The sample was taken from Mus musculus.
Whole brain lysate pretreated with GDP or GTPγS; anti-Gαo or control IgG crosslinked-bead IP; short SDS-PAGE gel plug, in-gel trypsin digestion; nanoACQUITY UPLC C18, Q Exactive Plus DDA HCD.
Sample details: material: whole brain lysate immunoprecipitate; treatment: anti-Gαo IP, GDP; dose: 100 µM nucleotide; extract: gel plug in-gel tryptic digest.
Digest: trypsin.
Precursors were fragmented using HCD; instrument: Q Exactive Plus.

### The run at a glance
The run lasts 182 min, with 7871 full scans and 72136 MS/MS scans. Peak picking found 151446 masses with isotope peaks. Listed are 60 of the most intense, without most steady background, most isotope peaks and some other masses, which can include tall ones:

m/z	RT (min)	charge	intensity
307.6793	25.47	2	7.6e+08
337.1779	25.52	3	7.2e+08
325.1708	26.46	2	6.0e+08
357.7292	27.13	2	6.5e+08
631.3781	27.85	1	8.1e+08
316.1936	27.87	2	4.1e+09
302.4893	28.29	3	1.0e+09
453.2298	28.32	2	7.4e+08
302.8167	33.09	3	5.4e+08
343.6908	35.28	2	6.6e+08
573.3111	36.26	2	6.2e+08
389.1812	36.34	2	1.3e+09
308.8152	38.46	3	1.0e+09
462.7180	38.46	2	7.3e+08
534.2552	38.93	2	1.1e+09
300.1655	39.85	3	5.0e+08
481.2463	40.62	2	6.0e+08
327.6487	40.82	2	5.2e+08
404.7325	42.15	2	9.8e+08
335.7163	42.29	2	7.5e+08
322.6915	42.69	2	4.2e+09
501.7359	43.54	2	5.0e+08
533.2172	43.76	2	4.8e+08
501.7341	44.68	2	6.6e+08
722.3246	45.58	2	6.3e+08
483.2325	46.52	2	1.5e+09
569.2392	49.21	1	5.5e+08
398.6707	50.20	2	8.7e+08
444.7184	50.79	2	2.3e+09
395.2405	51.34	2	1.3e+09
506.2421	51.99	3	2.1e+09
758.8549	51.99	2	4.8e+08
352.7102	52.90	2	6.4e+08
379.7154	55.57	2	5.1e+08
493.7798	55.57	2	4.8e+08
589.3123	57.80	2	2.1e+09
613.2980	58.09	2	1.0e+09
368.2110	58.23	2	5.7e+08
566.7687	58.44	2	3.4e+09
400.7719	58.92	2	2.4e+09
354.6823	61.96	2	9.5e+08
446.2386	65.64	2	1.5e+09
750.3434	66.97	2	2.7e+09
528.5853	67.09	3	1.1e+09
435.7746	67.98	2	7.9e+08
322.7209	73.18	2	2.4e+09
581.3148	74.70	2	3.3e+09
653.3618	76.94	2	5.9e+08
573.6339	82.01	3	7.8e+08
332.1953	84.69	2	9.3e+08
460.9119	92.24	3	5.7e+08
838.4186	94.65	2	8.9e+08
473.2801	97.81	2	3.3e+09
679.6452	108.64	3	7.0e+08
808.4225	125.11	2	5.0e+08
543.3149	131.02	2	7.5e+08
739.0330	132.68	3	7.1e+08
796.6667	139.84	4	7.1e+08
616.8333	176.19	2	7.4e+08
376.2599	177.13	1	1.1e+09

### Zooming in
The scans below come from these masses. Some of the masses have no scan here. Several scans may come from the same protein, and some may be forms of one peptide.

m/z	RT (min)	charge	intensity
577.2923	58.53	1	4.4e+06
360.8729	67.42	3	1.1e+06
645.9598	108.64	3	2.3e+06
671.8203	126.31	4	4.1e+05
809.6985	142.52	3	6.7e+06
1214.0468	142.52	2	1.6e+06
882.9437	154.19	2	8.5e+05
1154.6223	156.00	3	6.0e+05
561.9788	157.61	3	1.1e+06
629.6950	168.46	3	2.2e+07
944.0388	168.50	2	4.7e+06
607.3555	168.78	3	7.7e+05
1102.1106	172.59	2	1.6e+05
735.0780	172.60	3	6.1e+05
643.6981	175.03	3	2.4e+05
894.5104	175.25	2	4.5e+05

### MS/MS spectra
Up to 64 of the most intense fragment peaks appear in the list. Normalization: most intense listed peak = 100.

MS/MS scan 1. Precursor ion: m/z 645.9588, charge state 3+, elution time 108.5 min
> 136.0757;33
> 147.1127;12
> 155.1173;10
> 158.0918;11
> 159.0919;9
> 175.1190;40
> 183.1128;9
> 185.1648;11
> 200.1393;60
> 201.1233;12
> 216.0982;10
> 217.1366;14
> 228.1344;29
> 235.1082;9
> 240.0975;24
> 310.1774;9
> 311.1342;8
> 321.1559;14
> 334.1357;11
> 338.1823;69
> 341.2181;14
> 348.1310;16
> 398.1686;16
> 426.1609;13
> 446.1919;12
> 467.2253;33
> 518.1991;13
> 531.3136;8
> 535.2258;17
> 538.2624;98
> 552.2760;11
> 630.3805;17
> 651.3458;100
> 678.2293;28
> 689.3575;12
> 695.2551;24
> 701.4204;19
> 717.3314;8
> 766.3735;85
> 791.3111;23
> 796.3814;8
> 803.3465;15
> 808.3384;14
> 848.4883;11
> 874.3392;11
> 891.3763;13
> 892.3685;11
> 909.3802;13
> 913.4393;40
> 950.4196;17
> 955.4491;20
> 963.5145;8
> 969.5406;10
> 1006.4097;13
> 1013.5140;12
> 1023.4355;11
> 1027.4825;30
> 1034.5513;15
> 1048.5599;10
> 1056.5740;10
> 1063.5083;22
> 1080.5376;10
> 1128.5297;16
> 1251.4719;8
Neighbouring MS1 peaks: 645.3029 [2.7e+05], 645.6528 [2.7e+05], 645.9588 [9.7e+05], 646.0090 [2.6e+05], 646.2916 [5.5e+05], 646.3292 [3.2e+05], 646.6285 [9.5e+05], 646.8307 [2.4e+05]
Peak identities: 175.1190 [y1 +R] | 338.1823 [y2 +Y] | 467.2253 [y3 +E] | 538.2624 [y4 +A] | 651.3458 [y5 +L] | 766.3735 [y6 +D] | 913.4393 [y7 +F] | 1027.4825 [y8 +N] | 1128.5297 [y9 +T] | 398.1686 [b3 +(+26)-QNE] | 535.2258 [b4 +H] | 695.2551 [b5 +C(cam)] | 348.1310 [b5(2+)] | 808.3384 [b6 +L] | 909.3802 [b7 +T] | 1023.4355 [b8 +N] | 158.0918 [y1-17] | 321.1559 [y2-17] | 518.1991 [b4-17] | 678.2293 [b5-17] | 791.3111 [b6-17] | 891.3763 [b7-18] | 892.3685 [b7-17] | 446.1919 [b7-18(2+)] | 1006.4097 [b8-17] | 216.0982 [TN internal] | 136.0757 [Y immonium]
First choice: (+26)-QNEHC(cam)LTNFDLAEYR (confidence 85%)
From: Unconventional myosin-Va (Myo5a, Q99104)

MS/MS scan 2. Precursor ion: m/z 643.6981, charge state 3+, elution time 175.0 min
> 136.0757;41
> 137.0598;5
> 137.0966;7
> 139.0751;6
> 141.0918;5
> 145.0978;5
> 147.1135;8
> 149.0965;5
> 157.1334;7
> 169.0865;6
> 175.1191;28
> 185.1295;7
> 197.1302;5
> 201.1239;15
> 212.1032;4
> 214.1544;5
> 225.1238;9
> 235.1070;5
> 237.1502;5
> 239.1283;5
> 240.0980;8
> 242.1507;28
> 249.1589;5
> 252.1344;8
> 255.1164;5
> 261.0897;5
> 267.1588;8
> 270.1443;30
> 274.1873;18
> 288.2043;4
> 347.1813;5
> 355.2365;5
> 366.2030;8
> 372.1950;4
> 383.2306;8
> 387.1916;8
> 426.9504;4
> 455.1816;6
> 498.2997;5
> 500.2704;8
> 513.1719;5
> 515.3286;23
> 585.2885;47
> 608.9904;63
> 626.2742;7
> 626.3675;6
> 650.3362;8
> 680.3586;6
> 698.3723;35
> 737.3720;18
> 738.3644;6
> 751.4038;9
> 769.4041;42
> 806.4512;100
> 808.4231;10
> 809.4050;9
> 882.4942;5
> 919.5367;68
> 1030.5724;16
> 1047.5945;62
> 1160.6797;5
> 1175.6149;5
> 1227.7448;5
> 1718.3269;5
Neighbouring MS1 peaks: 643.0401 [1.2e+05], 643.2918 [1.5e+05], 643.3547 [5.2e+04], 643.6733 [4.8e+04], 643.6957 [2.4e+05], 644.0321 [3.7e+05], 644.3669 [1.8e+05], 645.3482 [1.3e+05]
Peak identities: 175.1191 [y1 +R] | 274.1873 [y2 +V] | 515.3286 [y4 +QL] | 806.4512 [y6 +YQ] | 919.5367 [y7 +I] | 1047.5945 [y8 +Q] | 1160.6797 [y9 +I] | 270.1443 [b2 +(ac)-QV] | 383.2306 [b3 +L] | 585.2885 [b5 +SD] | 698.3723 [b6 +L] | 769.4041 [b7 +A] | 882.4942 [b8 +I] | 498.2997 [y4-17] | 626.3675 [y5-17] | 1030.5724 [y8-17] | 252.1344 [b2-18] | 366.2030 [b3-17] | 680.3586 [b6-18] | 751.4038 [b7-18] | 242.1507 [a2] | 355.2365 [a3] | 157.1334 [LA-28 internal] | 185.1295 [LA internal] | 201.1239 [LS internal] | 136.0757 [Y immonium]
First choice: (ac)-QVLSDLAIQIYQQLVR (confidence 85%)
From: Unconventional myosin-Va (Myo5a, Q99104)

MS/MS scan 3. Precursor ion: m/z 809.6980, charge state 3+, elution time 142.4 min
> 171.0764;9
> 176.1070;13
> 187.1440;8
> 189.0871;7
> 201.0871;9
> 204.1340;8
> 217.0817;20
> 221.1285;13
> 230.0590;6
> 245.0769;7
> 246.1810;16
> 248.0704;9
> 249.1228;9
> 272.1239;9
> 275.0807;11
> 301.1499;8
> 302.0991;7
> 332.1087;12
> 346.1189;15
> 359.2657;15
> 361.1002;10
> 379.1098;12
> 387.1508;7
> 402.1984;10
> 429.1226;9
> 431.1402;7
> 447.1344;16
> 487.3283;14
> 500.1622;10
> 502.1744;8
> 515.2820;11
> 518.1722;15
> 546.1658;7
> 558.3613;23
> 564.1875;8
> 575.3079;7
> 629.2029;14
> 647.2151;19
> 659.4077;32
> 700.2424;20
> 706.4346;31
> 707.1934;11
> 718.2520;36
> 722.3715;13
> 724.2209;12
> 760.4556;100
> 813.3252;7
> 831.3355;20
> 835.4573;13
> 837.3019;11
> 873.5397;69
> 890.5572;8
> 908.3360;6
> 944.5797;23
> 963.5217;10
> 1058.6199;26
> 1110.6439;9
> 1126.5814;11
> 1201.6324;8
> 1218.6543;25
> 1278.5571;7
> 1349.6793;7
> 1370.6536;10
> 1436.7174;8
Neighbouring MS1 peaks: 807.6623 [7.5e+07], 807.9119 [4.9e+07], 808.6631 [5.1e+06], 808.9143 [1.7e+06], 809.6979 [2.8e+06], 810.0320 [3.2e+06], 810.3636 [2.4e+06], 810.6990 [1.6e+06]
Peak identities: 246.1810 [y2 +VK] | 359.2657 [y3 +I] | 487.3283 [y4 +Q] | 558.3613 [y5 +A] | 659.4077 [y6 +T] | 760.4556 [y7 +T] | 873.5397 [y8 +L] | 944.5797 [y9 +A] | 1058.6199 [y10 +N] | 1218.6543 [y11 +C(cam)] | 1349.6793 [y12 +M] | 1436.7174 [y13 +S] | 217.0817 [b2 +TD] | 332.1087 [b3 +D] | 447.1344 [b4 +D] | 518.1722 [b5 +A] | 647.2151 [b6 +E] | 718.2520 [b7 +A] | 831.3355 [b8 +I] | 1201.6324 [y11-17] | 429.1226 [b4-18] | 500.1622 [b5-18] | 629.2029 [b6-18] | 700.2424 [b7-18] | 813.3252 [b8-18] | 189.0871 [a2] | 201.0871 [AE internal] | 230.0590 [C(cam)S-18 internal] | 248.0704 [C(cam)S internal] | 272.1239 [AEA internal] | 275.0807 [C(cam)N internal] | 301.1499 [TAQ internal] | 302.0991 [DDA internal] | 346.1189 [C(cam)NA internal] | 361.1002 [C(cam)SM-18 internal] | 379.1098 [C(cam)SM internal] | 387.1508 [DAEA internal] | 402.1984 [TTAQ internal] | 431.1402 [DDAE internal]
First choice: TDDDAEAIC(cam)SMC(cam)NALTTAQIVK (confidence 99%)
From: Unconventional myosin-Va (Myo5a, Q99104)

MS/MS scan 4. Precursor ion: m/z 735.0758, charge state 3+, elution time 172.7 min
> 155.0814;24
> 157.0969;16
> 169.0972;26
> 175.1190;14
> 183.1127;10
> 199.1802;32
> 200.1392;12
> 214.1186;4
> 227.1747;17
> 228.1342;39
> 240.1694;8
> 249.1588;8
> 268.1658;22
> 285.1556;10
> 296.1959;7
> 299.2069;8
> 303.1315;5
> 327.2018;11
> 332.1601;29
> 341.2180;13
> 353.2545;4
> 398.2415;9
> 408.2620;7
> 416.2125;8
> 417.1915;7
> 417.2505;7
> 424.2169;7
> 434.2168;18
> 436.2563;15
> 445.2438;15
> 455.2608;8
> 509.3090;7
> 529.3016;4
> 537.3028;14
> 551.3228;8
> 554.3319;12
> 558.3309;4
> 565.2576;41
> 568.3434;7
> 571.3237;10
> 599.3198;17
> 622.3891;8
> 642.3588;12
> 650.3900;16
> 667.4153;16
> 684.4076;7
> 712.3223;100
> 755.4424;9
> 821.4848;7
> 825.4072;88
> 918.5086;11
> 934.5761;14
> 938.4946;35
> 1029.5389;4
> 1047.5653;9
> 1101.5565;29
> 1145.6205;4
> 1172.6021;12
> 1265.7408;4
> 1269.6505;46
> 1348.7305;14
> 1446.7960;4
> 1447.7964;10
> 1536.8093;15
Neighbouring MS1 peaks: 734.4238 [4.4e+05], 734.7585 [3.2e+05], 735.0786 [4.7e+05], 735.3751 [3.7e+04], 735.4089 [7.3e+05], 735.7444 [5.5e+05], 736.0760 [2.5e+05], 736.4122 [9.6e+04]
Peak identities: 175.1190 [y1 +R] | 434.2168 [y3 +C(cam)V] | 565.2576 [y4 +M] | 712.3223 [y5 +F] | 825.4072 [y6 +L] | 938.4946 [y7 +I] | 1101.5565 [y8 +Y] | 1172.6021 [y9 +A] | 1269.6505 [y10 +P] | 1536.8093 [y13 +PGL] | 157.0969 [b2 +GV] | 228.1342 [b3 +A] | 327.2018 [b4 +V] | 554.3319 [b6 +NL] | 667.4153 [b7 +I] | 821.4848 [b9 +PG] | 934.5761 [b10 +L] | 1265.7408 [b13 +PAY] | 417.1915 [y3-17] | 424.2169 [b5-17] | 537.3028 [b6-17] | 650.3900 [b7-17] | 200.1392 [a3] | 299.2069 [a4] | 155.0814 [PG internal] | 169.0972 [PA internal] | 199.1802 [LI-28 internal] | 214.1186 [VN internal] | 227.1747 [LI internal] | 268.1658 [IPG internal] | 285.1556 [AVN internal] | 332.1601 [PAY internal] | 341.2180 [NLI internal] | 398.2415 [AVNL internal] | 436.2563 [PGLPA internal] | 445.2438 [LPAY internal] | 558.3309 [PAYIL internal] | 599.3198 [PGLPAY internal]
First choice: GVAVNLIPGLPAYILFMC(cam)VR (confidence 99%)
From: Unconventional myosin-Va (Myo5a, Q99104)

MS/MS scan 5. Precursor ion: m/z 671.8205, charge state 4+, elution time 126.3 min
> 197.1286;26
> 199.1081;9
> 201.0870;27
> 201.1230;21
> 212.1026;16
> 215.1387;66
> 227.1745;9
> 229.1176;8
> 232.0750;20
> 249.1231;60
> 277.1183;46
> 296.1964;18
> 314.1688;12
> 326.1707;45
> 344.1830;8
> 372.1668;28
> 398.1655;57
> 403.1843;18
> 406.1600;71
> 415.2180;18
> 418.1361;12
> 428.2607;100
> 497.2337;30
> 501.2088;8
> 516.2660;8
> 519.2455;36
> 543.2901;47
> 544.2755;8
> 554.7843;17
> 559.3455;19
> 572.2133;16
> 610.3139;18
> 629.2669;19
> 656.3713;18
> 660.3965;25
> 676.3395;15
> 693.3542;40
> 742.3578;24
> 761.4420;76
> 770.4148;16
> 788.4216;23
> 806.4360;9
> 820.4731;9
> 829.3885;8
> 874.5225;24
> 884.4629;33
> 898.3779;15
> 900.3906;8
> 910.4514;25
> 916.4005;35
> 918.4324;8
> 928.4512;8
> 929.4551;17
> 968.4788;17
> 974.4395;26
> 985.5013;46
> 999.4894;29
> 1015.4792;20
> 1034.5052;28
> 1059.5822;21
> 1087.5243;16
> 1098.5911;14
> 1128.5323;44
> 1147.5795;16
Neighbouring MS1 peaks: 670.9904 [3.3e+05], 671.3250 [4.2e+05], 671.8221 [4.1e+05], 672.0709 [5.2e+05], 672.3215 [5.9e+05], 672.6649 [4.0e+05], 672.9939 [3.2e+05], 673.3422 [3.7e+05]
Peak identities: 559.3455 [y5] | 660.3965 [y6 +T] | 761.4420 [y7 +T] | 874.5225 [y8 +L] | 610.3139 [y11(2+) +C(cam)NA] | 974.4395 [b9] | 1087.5243 [b10 +I] | 544.2755 [b10(2+)]
First choice: KKTDDDAEAIC(cam)SMC(cam)NALTTAQ(deam)IVK (confidence 80%)
From: Unconventional myosin-Va (Myo5a, Q99104), if the peptide is right

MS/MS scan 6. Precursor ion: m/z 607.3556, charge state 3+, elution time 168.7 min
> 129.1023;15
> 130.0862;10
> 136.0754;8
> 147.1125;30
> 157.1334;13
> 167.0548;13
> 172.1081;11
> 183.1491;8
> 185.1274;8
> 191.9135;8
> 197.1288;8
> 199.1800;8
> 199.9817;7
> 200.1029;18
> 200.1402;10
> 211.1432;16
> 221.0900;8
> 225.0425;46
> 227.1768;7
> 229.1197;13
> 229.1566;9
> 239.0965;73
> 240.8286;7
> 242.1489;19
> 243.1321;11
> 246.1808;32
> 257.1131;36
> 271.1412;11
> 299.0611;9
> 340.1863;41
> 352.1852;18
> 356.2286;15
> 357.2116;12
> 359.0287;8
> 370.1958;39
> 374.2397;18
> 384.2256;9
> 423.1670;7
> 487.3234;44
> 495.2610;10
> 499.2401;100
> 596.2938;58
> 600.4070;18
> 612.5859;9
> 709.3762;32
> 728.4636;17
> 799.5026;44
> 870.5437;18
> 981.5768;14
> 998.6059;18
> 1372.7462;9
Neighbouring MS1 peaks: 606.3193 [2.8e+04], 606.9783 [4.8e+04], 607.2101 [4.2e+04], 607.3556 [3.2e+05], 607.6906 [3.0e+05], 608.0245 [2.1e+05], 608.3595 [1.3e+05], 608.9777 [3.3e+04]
Peak identities: 147.1125 [y1 +K] | 246.1808 [y2 +V] | 374.2397 [y3 +Q] | 487.3234 [y4 +L] | 600.4070 [y5 +L] | 728.4636 [y6 +Q] | 799.5026 [y7 +A] | 870.5437 [y8 +A] | 998.6059 [y9 +Q] | 257.1131 [b2 +(+26)-ET] | 370.1958 [b3 +L] | 499.2401 [b4 +E] | 596.2938 [b5 +P] | 709.3762 [b6 +L] | 129.1023 [y1-18] | 130.0862 [y1-17] | 229.1566 [y2-17] | 356.2286 [y3-18] | 357.2116 [y3-17] | 981.5768 [y9-17] | 352.1852 [b3-18] | 229.1197 [a2] | 172.1081 [QA-28 internal] | 183.1491 [PL-28 internal] | 199.1800 [LI-28 internal] | 200.1029 [QA internal] | 211.1432 [PL internal] | 227.1768 [LI internal] | 242.1489 [IQ internal] | 243.1321 [LE internal] | 271.1412 [QAA internal] | 340.1863 [LEP internal] | 384.2256 [IQAA internal]
First choice: (+26)-ETLEPLIQAAQLLQVK (confidence 90%)
From: Unconventional myosin-Va (Myo5a, Q99104)

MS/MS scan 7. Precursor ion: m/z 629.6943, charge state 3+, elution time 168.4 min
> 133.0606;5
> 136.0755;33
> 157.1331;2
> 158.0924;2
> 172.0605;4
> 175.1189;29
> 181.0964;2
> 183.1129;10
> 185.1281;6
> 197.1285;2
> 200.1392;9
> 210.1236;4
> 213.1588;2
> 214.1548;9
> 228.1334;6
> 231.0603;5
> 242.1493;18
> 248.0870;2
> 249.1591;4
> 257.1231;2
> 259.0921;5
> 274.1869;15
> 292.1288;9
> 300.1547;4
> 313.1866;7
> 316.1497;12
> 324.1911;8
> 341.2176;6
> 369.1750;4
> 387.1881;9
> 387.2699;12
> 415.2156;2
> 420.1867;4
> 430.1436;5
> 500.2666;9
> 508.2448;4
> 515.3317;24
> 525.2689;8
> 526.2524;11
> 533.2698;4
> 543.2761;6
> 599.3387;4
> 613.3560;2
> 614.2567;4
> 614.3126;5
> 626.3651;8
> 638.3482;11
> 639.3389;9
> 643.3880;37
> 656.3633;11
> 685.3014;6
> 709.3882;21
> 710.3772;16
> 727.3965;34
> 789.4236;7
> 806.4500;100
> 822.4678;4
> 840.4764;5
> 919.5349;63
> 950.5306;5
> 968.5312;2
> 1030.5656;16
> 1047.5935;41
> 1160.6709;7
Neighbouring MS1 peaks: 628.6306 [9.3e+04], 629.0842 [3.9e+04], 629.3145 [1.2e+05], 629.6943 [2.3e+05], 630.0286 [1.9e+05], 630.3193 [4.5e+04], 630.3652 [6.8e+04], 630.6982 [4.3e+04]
Against scan 2, this peptide measures about 42.01 Da lighter. The peaks in common include that scan's y1, y2, y4, y6, y7, y8 and y9. Moved by the same mass: scan 2's b2 to 228.1334, b3 to 341.2176, b5 to 543.2761, b6 to 656.3633, b7 to 727.3965.
Peak identities: 175.1189 [y1 +R] | 274.1869 [y2 +V] | 387.2699 [y3 +L] | 515.3317 [y4 +Q] | 643.3880 [y5 +Q] | 806.4500 [y6 +Y] | 919.5349 [y7 +I] | 1047.5935 [y8 +Q] | 1160.6709 [y9 +I] | 228.1334 [b2 +QV] | 341.2176 [b3 +L] | 543.2761 [b5 +SD] | 656.3633 [b6 +L] | 727.3965 [b7 +A] | 840.4764 [b8 +I] | 968.5312 [b9 +Q] | 158.0924 [y1-17] | 626.3651 [y5-17] | 789.4236 [y6-17] | 1030.5656 [y8-17] | 210.1236 [b2-18] | 324.1911 [b3-17] | 525.2689 [b5-18] | 526.2524 [b5-17] | 638.3482 [b6-18] | 639.3389 [b6-17] | 709.3882 [b7-18] | 710.3772 [b7-17] | 822.4678 [b8-18] | 950.5306 [b9-18] | 200.1392 [a2] | 157.1331 [LA-28 internal] | 185.1281 [LA internal] | 213.1588 [VL internal] | 214.1548 [IQ-28 internal] | 242.1493 [IQ internal] | 257.1231 [QQ internal] | 292.1288 [YQ internal] | 300.1547 [DLA internal] | 313.1866 [AIQ internal] | 316.1497 [LSD internal] | 387.1881 [SDLA internal] | 415.2156 [VLSD internal] | 420.1867 [YQQ internal] | 533.2698 [QIYQ internal] | 136.0755 [Y immonium]
First choice: QVLSDLAIQIYQQLVR (confidence 99%)
From: Unconventional myosin-Va (Myo5a, Q99104)

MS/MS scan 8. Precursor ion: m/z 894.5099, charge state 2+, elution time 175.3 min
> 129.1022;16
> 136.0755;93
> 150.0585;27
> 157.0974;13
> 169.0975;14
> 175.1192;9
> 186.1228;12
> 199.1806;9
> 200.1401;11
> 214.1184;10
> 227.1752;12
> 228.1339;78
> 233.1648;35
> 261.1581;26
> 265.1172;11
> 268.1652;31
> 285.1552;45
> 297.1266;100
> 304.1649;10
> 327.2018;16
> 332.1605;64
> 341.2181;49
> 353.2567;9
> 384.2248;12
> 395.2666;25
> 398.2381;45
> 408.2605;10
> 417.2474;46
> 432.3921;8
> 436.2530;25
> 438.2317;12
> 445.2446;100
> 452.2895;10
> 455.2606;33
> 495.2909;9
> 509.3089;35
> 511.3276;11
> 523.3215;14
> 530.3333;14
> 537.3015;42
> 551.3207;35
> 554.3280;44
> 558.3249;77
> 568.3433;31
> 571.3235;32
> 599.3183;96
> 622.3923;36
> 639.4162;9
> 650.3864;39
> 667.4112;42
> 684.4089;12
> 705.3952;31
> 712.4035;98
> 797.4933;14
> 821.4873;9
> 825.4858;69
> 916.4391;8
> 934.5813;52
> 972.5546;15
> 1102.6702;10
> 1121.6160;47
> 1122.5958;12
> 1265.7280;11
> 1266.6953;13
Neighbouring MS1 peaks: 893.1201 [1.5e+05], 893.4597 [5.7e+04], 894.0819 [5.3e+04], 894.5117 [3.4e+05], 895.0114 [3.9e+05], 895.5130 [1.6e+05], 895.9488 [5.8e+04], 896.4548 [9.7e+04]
Relative to scan 4, the neutral mass is about 415.20 Da lighter. Recurring here: that scan's b2, b3, b4, b6, b7, b9, b10 and b13. Shifted by that mass: scan 4's y4 to 150.0585 (y1 here), y5 to 297.1266 (y2 here), y13 to 1121.6160 (y10 here).
Peak identities: 150.0585 [y1 +M] | 297.1266 [y2 +F] | 1121.6160 [y10] | 157.0974 [b2 +GV] | 228.1339 [b3 +A] | 327.2018 [b4 +V] | 554.3280 [b6 +NL] | 667.4112 [b7 +I] | 821.4873 [b9 +PG] | 934.5813 [b10 +L] | 1102.6702 [b12 +PA] | 1265.7280 [b13 +Y] | 537.3015 [b6-17] | 650.3864 [b7-17] | 129.1022 [a2] | 200.1401 [a3] | 639.4162 [a7] | 268.1652 [IPG internal] | 285.1552 [AVN internal] | 332.1605 [PAY internal] | 341.2181 [NLI internal] | 384.2248 [VAVN internal] | 398.2381 [AVNL internal] | 436.2530 [PGLPA internal] | 445.2446 [LPAY internal] | 558.3249 [PAYIL internal] | 599.3183 [PGLPAY internal] | 705.3952 [PAYILF internal] | 136.0755 [Y immonium]
First choice: GVAVNLIPGLPAYILFM (confidence 99%)
From: Unconventional myosin-Va (Myo5a, Q99104)

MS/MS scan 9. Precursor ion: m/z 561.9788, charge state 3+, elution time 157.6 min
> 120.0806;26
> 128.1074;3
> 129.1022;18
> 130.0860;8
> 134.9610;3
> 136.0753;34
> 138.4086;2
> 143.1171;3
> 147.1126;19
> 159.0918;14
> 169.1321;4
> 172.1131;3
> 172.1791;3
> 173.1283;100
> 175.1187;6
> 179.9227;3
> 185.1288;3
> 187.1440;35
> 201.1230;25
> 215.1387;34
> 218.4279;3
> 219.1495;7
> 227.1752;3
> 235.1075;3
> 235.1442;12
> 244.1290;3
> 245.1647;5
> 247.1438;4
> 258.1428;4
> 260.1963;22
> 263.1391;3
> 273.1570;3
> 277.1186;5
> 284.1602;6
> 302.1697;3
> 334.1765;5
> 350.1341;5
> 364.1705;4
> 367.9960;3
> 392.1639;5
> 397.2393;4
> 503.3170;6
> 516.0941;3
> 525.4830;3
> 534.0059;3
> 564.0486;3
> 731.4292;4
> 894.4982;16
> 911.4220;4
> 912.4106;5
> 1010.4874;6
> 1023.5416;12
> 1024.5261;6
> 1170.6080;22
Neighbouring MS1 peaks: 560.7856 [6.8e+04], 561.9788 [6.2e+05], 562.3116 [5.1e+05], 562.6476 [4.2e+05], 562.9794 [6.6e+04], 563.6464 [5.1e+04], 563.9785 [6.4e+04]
Peak identities: 147.1126 [y1 +K] | 260.1963 [y2 +L] | 503.3170 [y4 +KD] | 731.4292 [y6 +LD] | 894.4982 [y7 +Y] | 1023.5416 [y8 +E] | 1170.6080 [y9 +F] | 201.1230 [b2 +SL] | 302.1697 [b3 +T] | 129.1022 [y1-18] | 130.0860 [y1-17] | 284.1602 [b3-18] | 397.2393 [b4-18] | 173.1283 [a2] | 187.1440 [LT-28 internal] | 215.1387 [LT internal] | 219.1495 [VF-28 internal] | 244.1290 [DK internal] | 247.1438 [VF internal] | 277.1186 [FE internal] | 120.0806 [F immonium] | 136.0753 [Y immonium]
First choice: SLTLVFEYLDKDLK (confidence 99%)
From: Cyclin-dependent kinase 17 (Cdk17, Q8K0D0) (or a close relative)

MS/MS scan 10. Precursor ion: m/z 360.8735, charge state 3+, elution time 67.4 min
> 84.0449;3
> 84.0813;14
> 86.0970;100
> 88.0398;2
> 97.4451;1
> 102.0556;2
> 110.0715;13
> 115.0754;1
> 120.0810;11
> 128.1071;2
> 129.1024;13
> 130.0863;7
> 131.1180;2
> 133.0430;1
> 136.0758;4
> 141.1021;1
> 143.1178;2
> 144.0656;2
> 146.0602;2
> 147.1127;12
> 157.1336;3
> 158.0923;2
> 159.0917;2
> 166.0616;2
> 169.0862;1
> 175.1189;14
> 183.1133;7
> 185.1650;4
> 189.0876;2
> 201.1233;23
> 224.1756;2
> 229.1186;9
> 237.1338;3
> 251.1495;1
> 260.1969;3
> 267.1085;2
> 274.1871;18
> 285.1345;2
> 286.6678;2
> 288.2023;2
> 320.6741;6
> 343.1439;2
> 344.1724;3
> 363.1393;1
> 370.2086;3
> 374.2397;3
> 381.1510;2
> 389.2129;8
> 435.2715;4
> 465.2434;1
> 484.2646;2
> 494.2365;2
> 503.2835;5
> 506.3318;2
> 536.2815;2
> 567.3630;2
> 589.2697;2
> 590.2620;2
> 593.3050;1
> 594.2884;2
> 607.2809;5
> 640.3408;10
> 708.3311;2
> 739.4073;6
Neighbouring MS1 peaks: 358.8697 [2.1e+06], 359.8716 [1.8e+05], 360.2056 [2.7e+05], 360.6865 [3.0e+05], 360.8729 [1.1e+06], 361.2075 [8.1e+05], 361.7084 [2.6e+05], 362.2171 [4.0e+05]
Peak identities: 147.1127 [y1 +K] | 260.1969 [y2 +L] | 374.2397 [y3 +N] | 503.2835 [y4 +E] | 640.3408 [y5 +H] | 320.6741 [y5(2+)] | 739.4073 [y6 +V] | 370.2086 [y6(2+)] | 484.2646 [y8(2+) +DI] | 229.1186 [b2 +LD] | 129.1024 [y1-18] | 130.0863 [y1-17] | 201.1233 [a2] | 237.1338 [VH internal] | 267.1085 [HE internal] | 363.1393 [HEN-18 internal] | 381.1510 [HEN internal] | 465.2434 [DIVH internal] | 494.2365 [HENL internal] | 84.0449 [E-18 immonium] | 84.0813 [K-17 immonium] | 86.0970 [L/I immonium] | 88.0398 [D immonium] | 102.0556 [E immonium] | 110.0715 [H immonium]
First choice: LDIVHENLK (confidence 99%)
From: Cyclin-dependent kinase 17 (Cdk17, Q8K0D0)

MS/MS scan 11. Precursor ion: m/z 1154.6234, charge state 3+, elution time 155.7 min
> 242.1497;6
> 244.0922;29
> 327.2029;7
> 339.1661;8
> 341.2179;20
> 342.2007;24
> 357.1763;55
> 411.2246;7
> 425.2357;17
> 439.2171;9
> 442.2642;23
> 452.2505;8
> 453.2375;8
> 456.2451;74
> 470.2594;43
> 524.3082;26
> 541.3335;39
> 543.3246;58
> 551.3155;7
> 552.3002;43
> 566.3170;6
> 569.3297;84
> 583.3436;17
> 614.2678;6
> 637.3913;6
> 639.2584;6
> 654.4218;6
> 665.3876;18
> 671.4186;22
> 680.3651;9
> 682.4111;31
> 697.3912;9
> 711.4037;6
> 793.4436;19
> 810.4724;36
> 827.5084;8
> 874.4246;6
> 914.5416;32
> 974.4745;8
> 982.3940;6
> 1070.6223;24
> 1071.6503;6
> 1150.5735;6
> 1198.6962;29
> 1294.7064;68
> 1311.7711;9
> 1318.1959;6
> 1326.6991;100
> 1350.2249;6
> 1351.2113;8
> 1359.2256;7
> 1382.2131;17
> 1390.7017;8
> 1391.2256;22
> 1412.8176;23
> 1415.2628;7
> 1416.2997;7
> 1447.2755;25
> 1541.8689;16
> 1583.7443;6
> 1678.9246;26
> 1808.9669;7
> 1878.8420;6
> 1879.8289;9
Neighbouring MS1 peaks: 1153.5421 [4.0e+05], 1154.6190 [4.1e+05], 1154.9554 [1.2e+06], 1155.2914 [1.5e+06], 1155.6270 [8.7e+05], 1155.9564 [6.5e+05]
Peak identities: 543.3246 [y5] | 671.4186 [y6 +K] | 827.5084 [y8 +GV] | 914.5416 [y9 +S] | 1070.6223 [y11 +GV] | 1198.6962 [y12 +Q] | 1311.7711 [y13 +I] | 1412.8176 [y14 +T] | 1541.8689 [y15 +E] | 1678.9246 [y16 +H] | 1326.6991 [y25(2+)] | 1390.7017 [y26(2+) +Q] | 1447.2755 [y27(2+) +L] | 342.2007 [b3 +VLE] | 456.2451 [b4 +N] | 569.3297 [b5 +I] | 682.4111 [b6 +L] | 810.4724 [b7 +Q] | 1318.1959 [b24(2+)] | 327.2029 [y6-18(2+)] | 1382.2131 [y26-17(2+)] | 1415.2628 [y27-64(2+)] | 439.2171 [b4-17] | 551.3155 [b5-18] | 552.3002 [b5-17] | 665.3876 [b6-17] | 793.4436 [b7-17] | 541.3335 [a5] | 654.4218 [a6] | 242.1497 [LQ internal] | 244.0922 [EN internal] | 339.1661 [LEN-18 internal] | 341.2179 [NIL internal] | 357.1763 [LEN internal] | 470.2594 [LENI internal]
First choice: VLENILQPMIVSGM(ox)LEHETIQGVSGVKPTGLR (confidence 45%); VLENILQPM(ox)IVSGMLEHETIQGVSGVKPTGLR (confidence 45%)
Positional isomers that this scan does not fully resolve.
From: Unconventional myosin-Va (Myo5a, Q99104)

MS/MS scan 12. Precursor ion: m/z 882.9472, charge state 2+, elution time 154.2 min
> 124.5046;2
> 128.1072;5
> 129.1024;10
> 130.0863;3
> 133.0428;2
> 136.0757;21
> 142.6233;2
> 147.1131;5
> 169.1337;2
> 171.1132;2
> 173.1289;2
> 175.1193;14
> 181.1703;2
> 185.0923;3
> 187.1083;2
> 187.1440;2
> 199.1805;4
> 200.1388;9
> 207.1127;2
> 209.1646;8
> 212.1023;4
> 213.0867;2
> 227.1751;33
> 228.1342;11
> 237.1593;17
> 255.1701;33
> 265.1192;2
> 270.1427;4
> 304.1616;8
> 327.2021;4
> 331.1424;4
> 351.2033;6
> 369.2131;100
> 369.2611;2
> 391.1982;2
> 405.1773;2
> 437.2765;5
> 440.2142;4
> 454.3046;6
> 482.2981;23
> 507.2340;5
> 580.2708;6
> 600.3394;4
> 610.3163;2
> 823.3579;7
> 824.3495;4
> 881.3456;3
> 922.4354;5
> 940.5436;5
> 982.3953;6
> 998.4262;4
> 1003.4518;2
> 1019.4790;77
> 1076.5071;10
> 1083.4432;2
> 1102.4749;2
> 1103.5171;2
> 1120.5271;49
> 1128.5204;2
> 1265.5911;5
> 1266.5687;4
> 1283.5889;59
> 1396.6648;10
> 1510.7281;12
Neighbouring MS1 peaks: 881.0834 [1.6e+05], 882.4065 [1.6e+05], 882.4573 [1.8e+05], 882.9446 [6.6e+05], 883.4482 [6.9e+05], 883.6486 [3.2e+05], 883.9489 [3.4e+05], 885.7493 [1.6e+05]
Peak identities: 175.1193 [y1 +R] | 304.1616 [y2 +E] | 580.2708 [y4 +FE] | 823.3579 [y6 +NE] | 1019.4790 [y8 +PV] | 1120.5271 [y9 +T] | 1283.5889 [y10 +Y] | 1396.6648 [y11 +L] | 1510.7281 [y12 +N] | 255.1701 [b2 +(ac)-VL] | 369.2131 [b3 +N] | 482.2981 [b4 +L] | 1265.5911 [y10-18] | 1266.5687 [y10-17] | 237.1593 [b2-18] | 351.2033 [b3-18] | 227.1751 [a2] | 454.3046 [a4] | 200.1388 [LN-28 internal] | 228.1342 [LN internal] | 265.1192 [YT internal] | 391.1982 [NLY internal] | 440.2142 [PVNE internal] | 136.0757 [Y immonium]
First choice: (ac)-VLNLYTPVNEFEER (confidence 85%)
From: Unconventional myosin-Va (Myo5a, Q99104)

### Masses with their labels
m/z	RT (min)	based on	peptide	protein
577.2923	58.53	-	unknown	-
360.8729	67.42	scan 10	LDIVHENLK	Cdk17
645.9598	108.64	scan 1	(+26)-QNEHC(cam)LTNFDLAEYR	Myo5a
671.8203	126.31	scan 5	KKTDDDAEAIC(cam)SMC(cam)NALTTAQ(deam)IVK (uncertain)	Myo5a, if the peptide is right
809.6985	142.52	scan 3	TDDDAEAIC(cam)SMC(cam)NALTTAQIVK	Myo5a
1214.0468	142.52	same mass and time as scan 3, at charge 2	TDDDAEAIC(cam)SMC(cam)NALTTAQIVK	Myo5a
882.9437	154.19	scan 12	(ac)-VLNLYTPVNEFEER	Myo5a
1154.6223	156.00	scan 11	VLENILQPMIVSGM(ox)LEHETIQGVSGVKPTGLR (site uncertain)	Myo5a
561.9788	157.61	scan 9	SLTLVFEYLDKDLK	Cdk17 (or a close relative)
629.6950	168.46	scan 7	QVLSDLAIQIYQQLVR	Myo5a
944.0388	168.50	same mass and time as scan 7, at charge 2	QVLSDLAIQIYQQLVR	Myo5a
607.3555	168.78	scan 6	(+26)-ETLEPLIQAAQLLQVK	Myo5a
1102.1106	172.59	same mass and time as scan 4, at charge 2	GVAVNLIPGLPAYILFMC(cam)VR	Myo5a
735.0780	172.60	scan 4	GVAVNLIPGLPAYILFMC(cam)VR	Myo5a
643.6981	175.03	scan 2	(ac)-QVLSDLAIQIYQQLVR	Myo5a
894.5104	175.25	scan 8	GVAVNLIPGLPAYILFM	Myo5a

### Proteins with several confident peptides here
- Scans 1, 2, 3, 4, 6, 7, 8, 11 and 12: 8 peptides of Unconventional myosin-Va (Myo5a, Q99104). These scans cover residues 1497-1516, 1583-1645, 1740-1755 and 1758-1793 of its 1853 residues. Scan 5 may belong here too.
- Scans 9 and 10: 2 peptides of Cyclin-dependent kinase 17 (Cdk17, Q8K0D0). These scans cover residues 94-102 and 262-275 of its 523 residues. 1 of the peptides could also come from a close relative.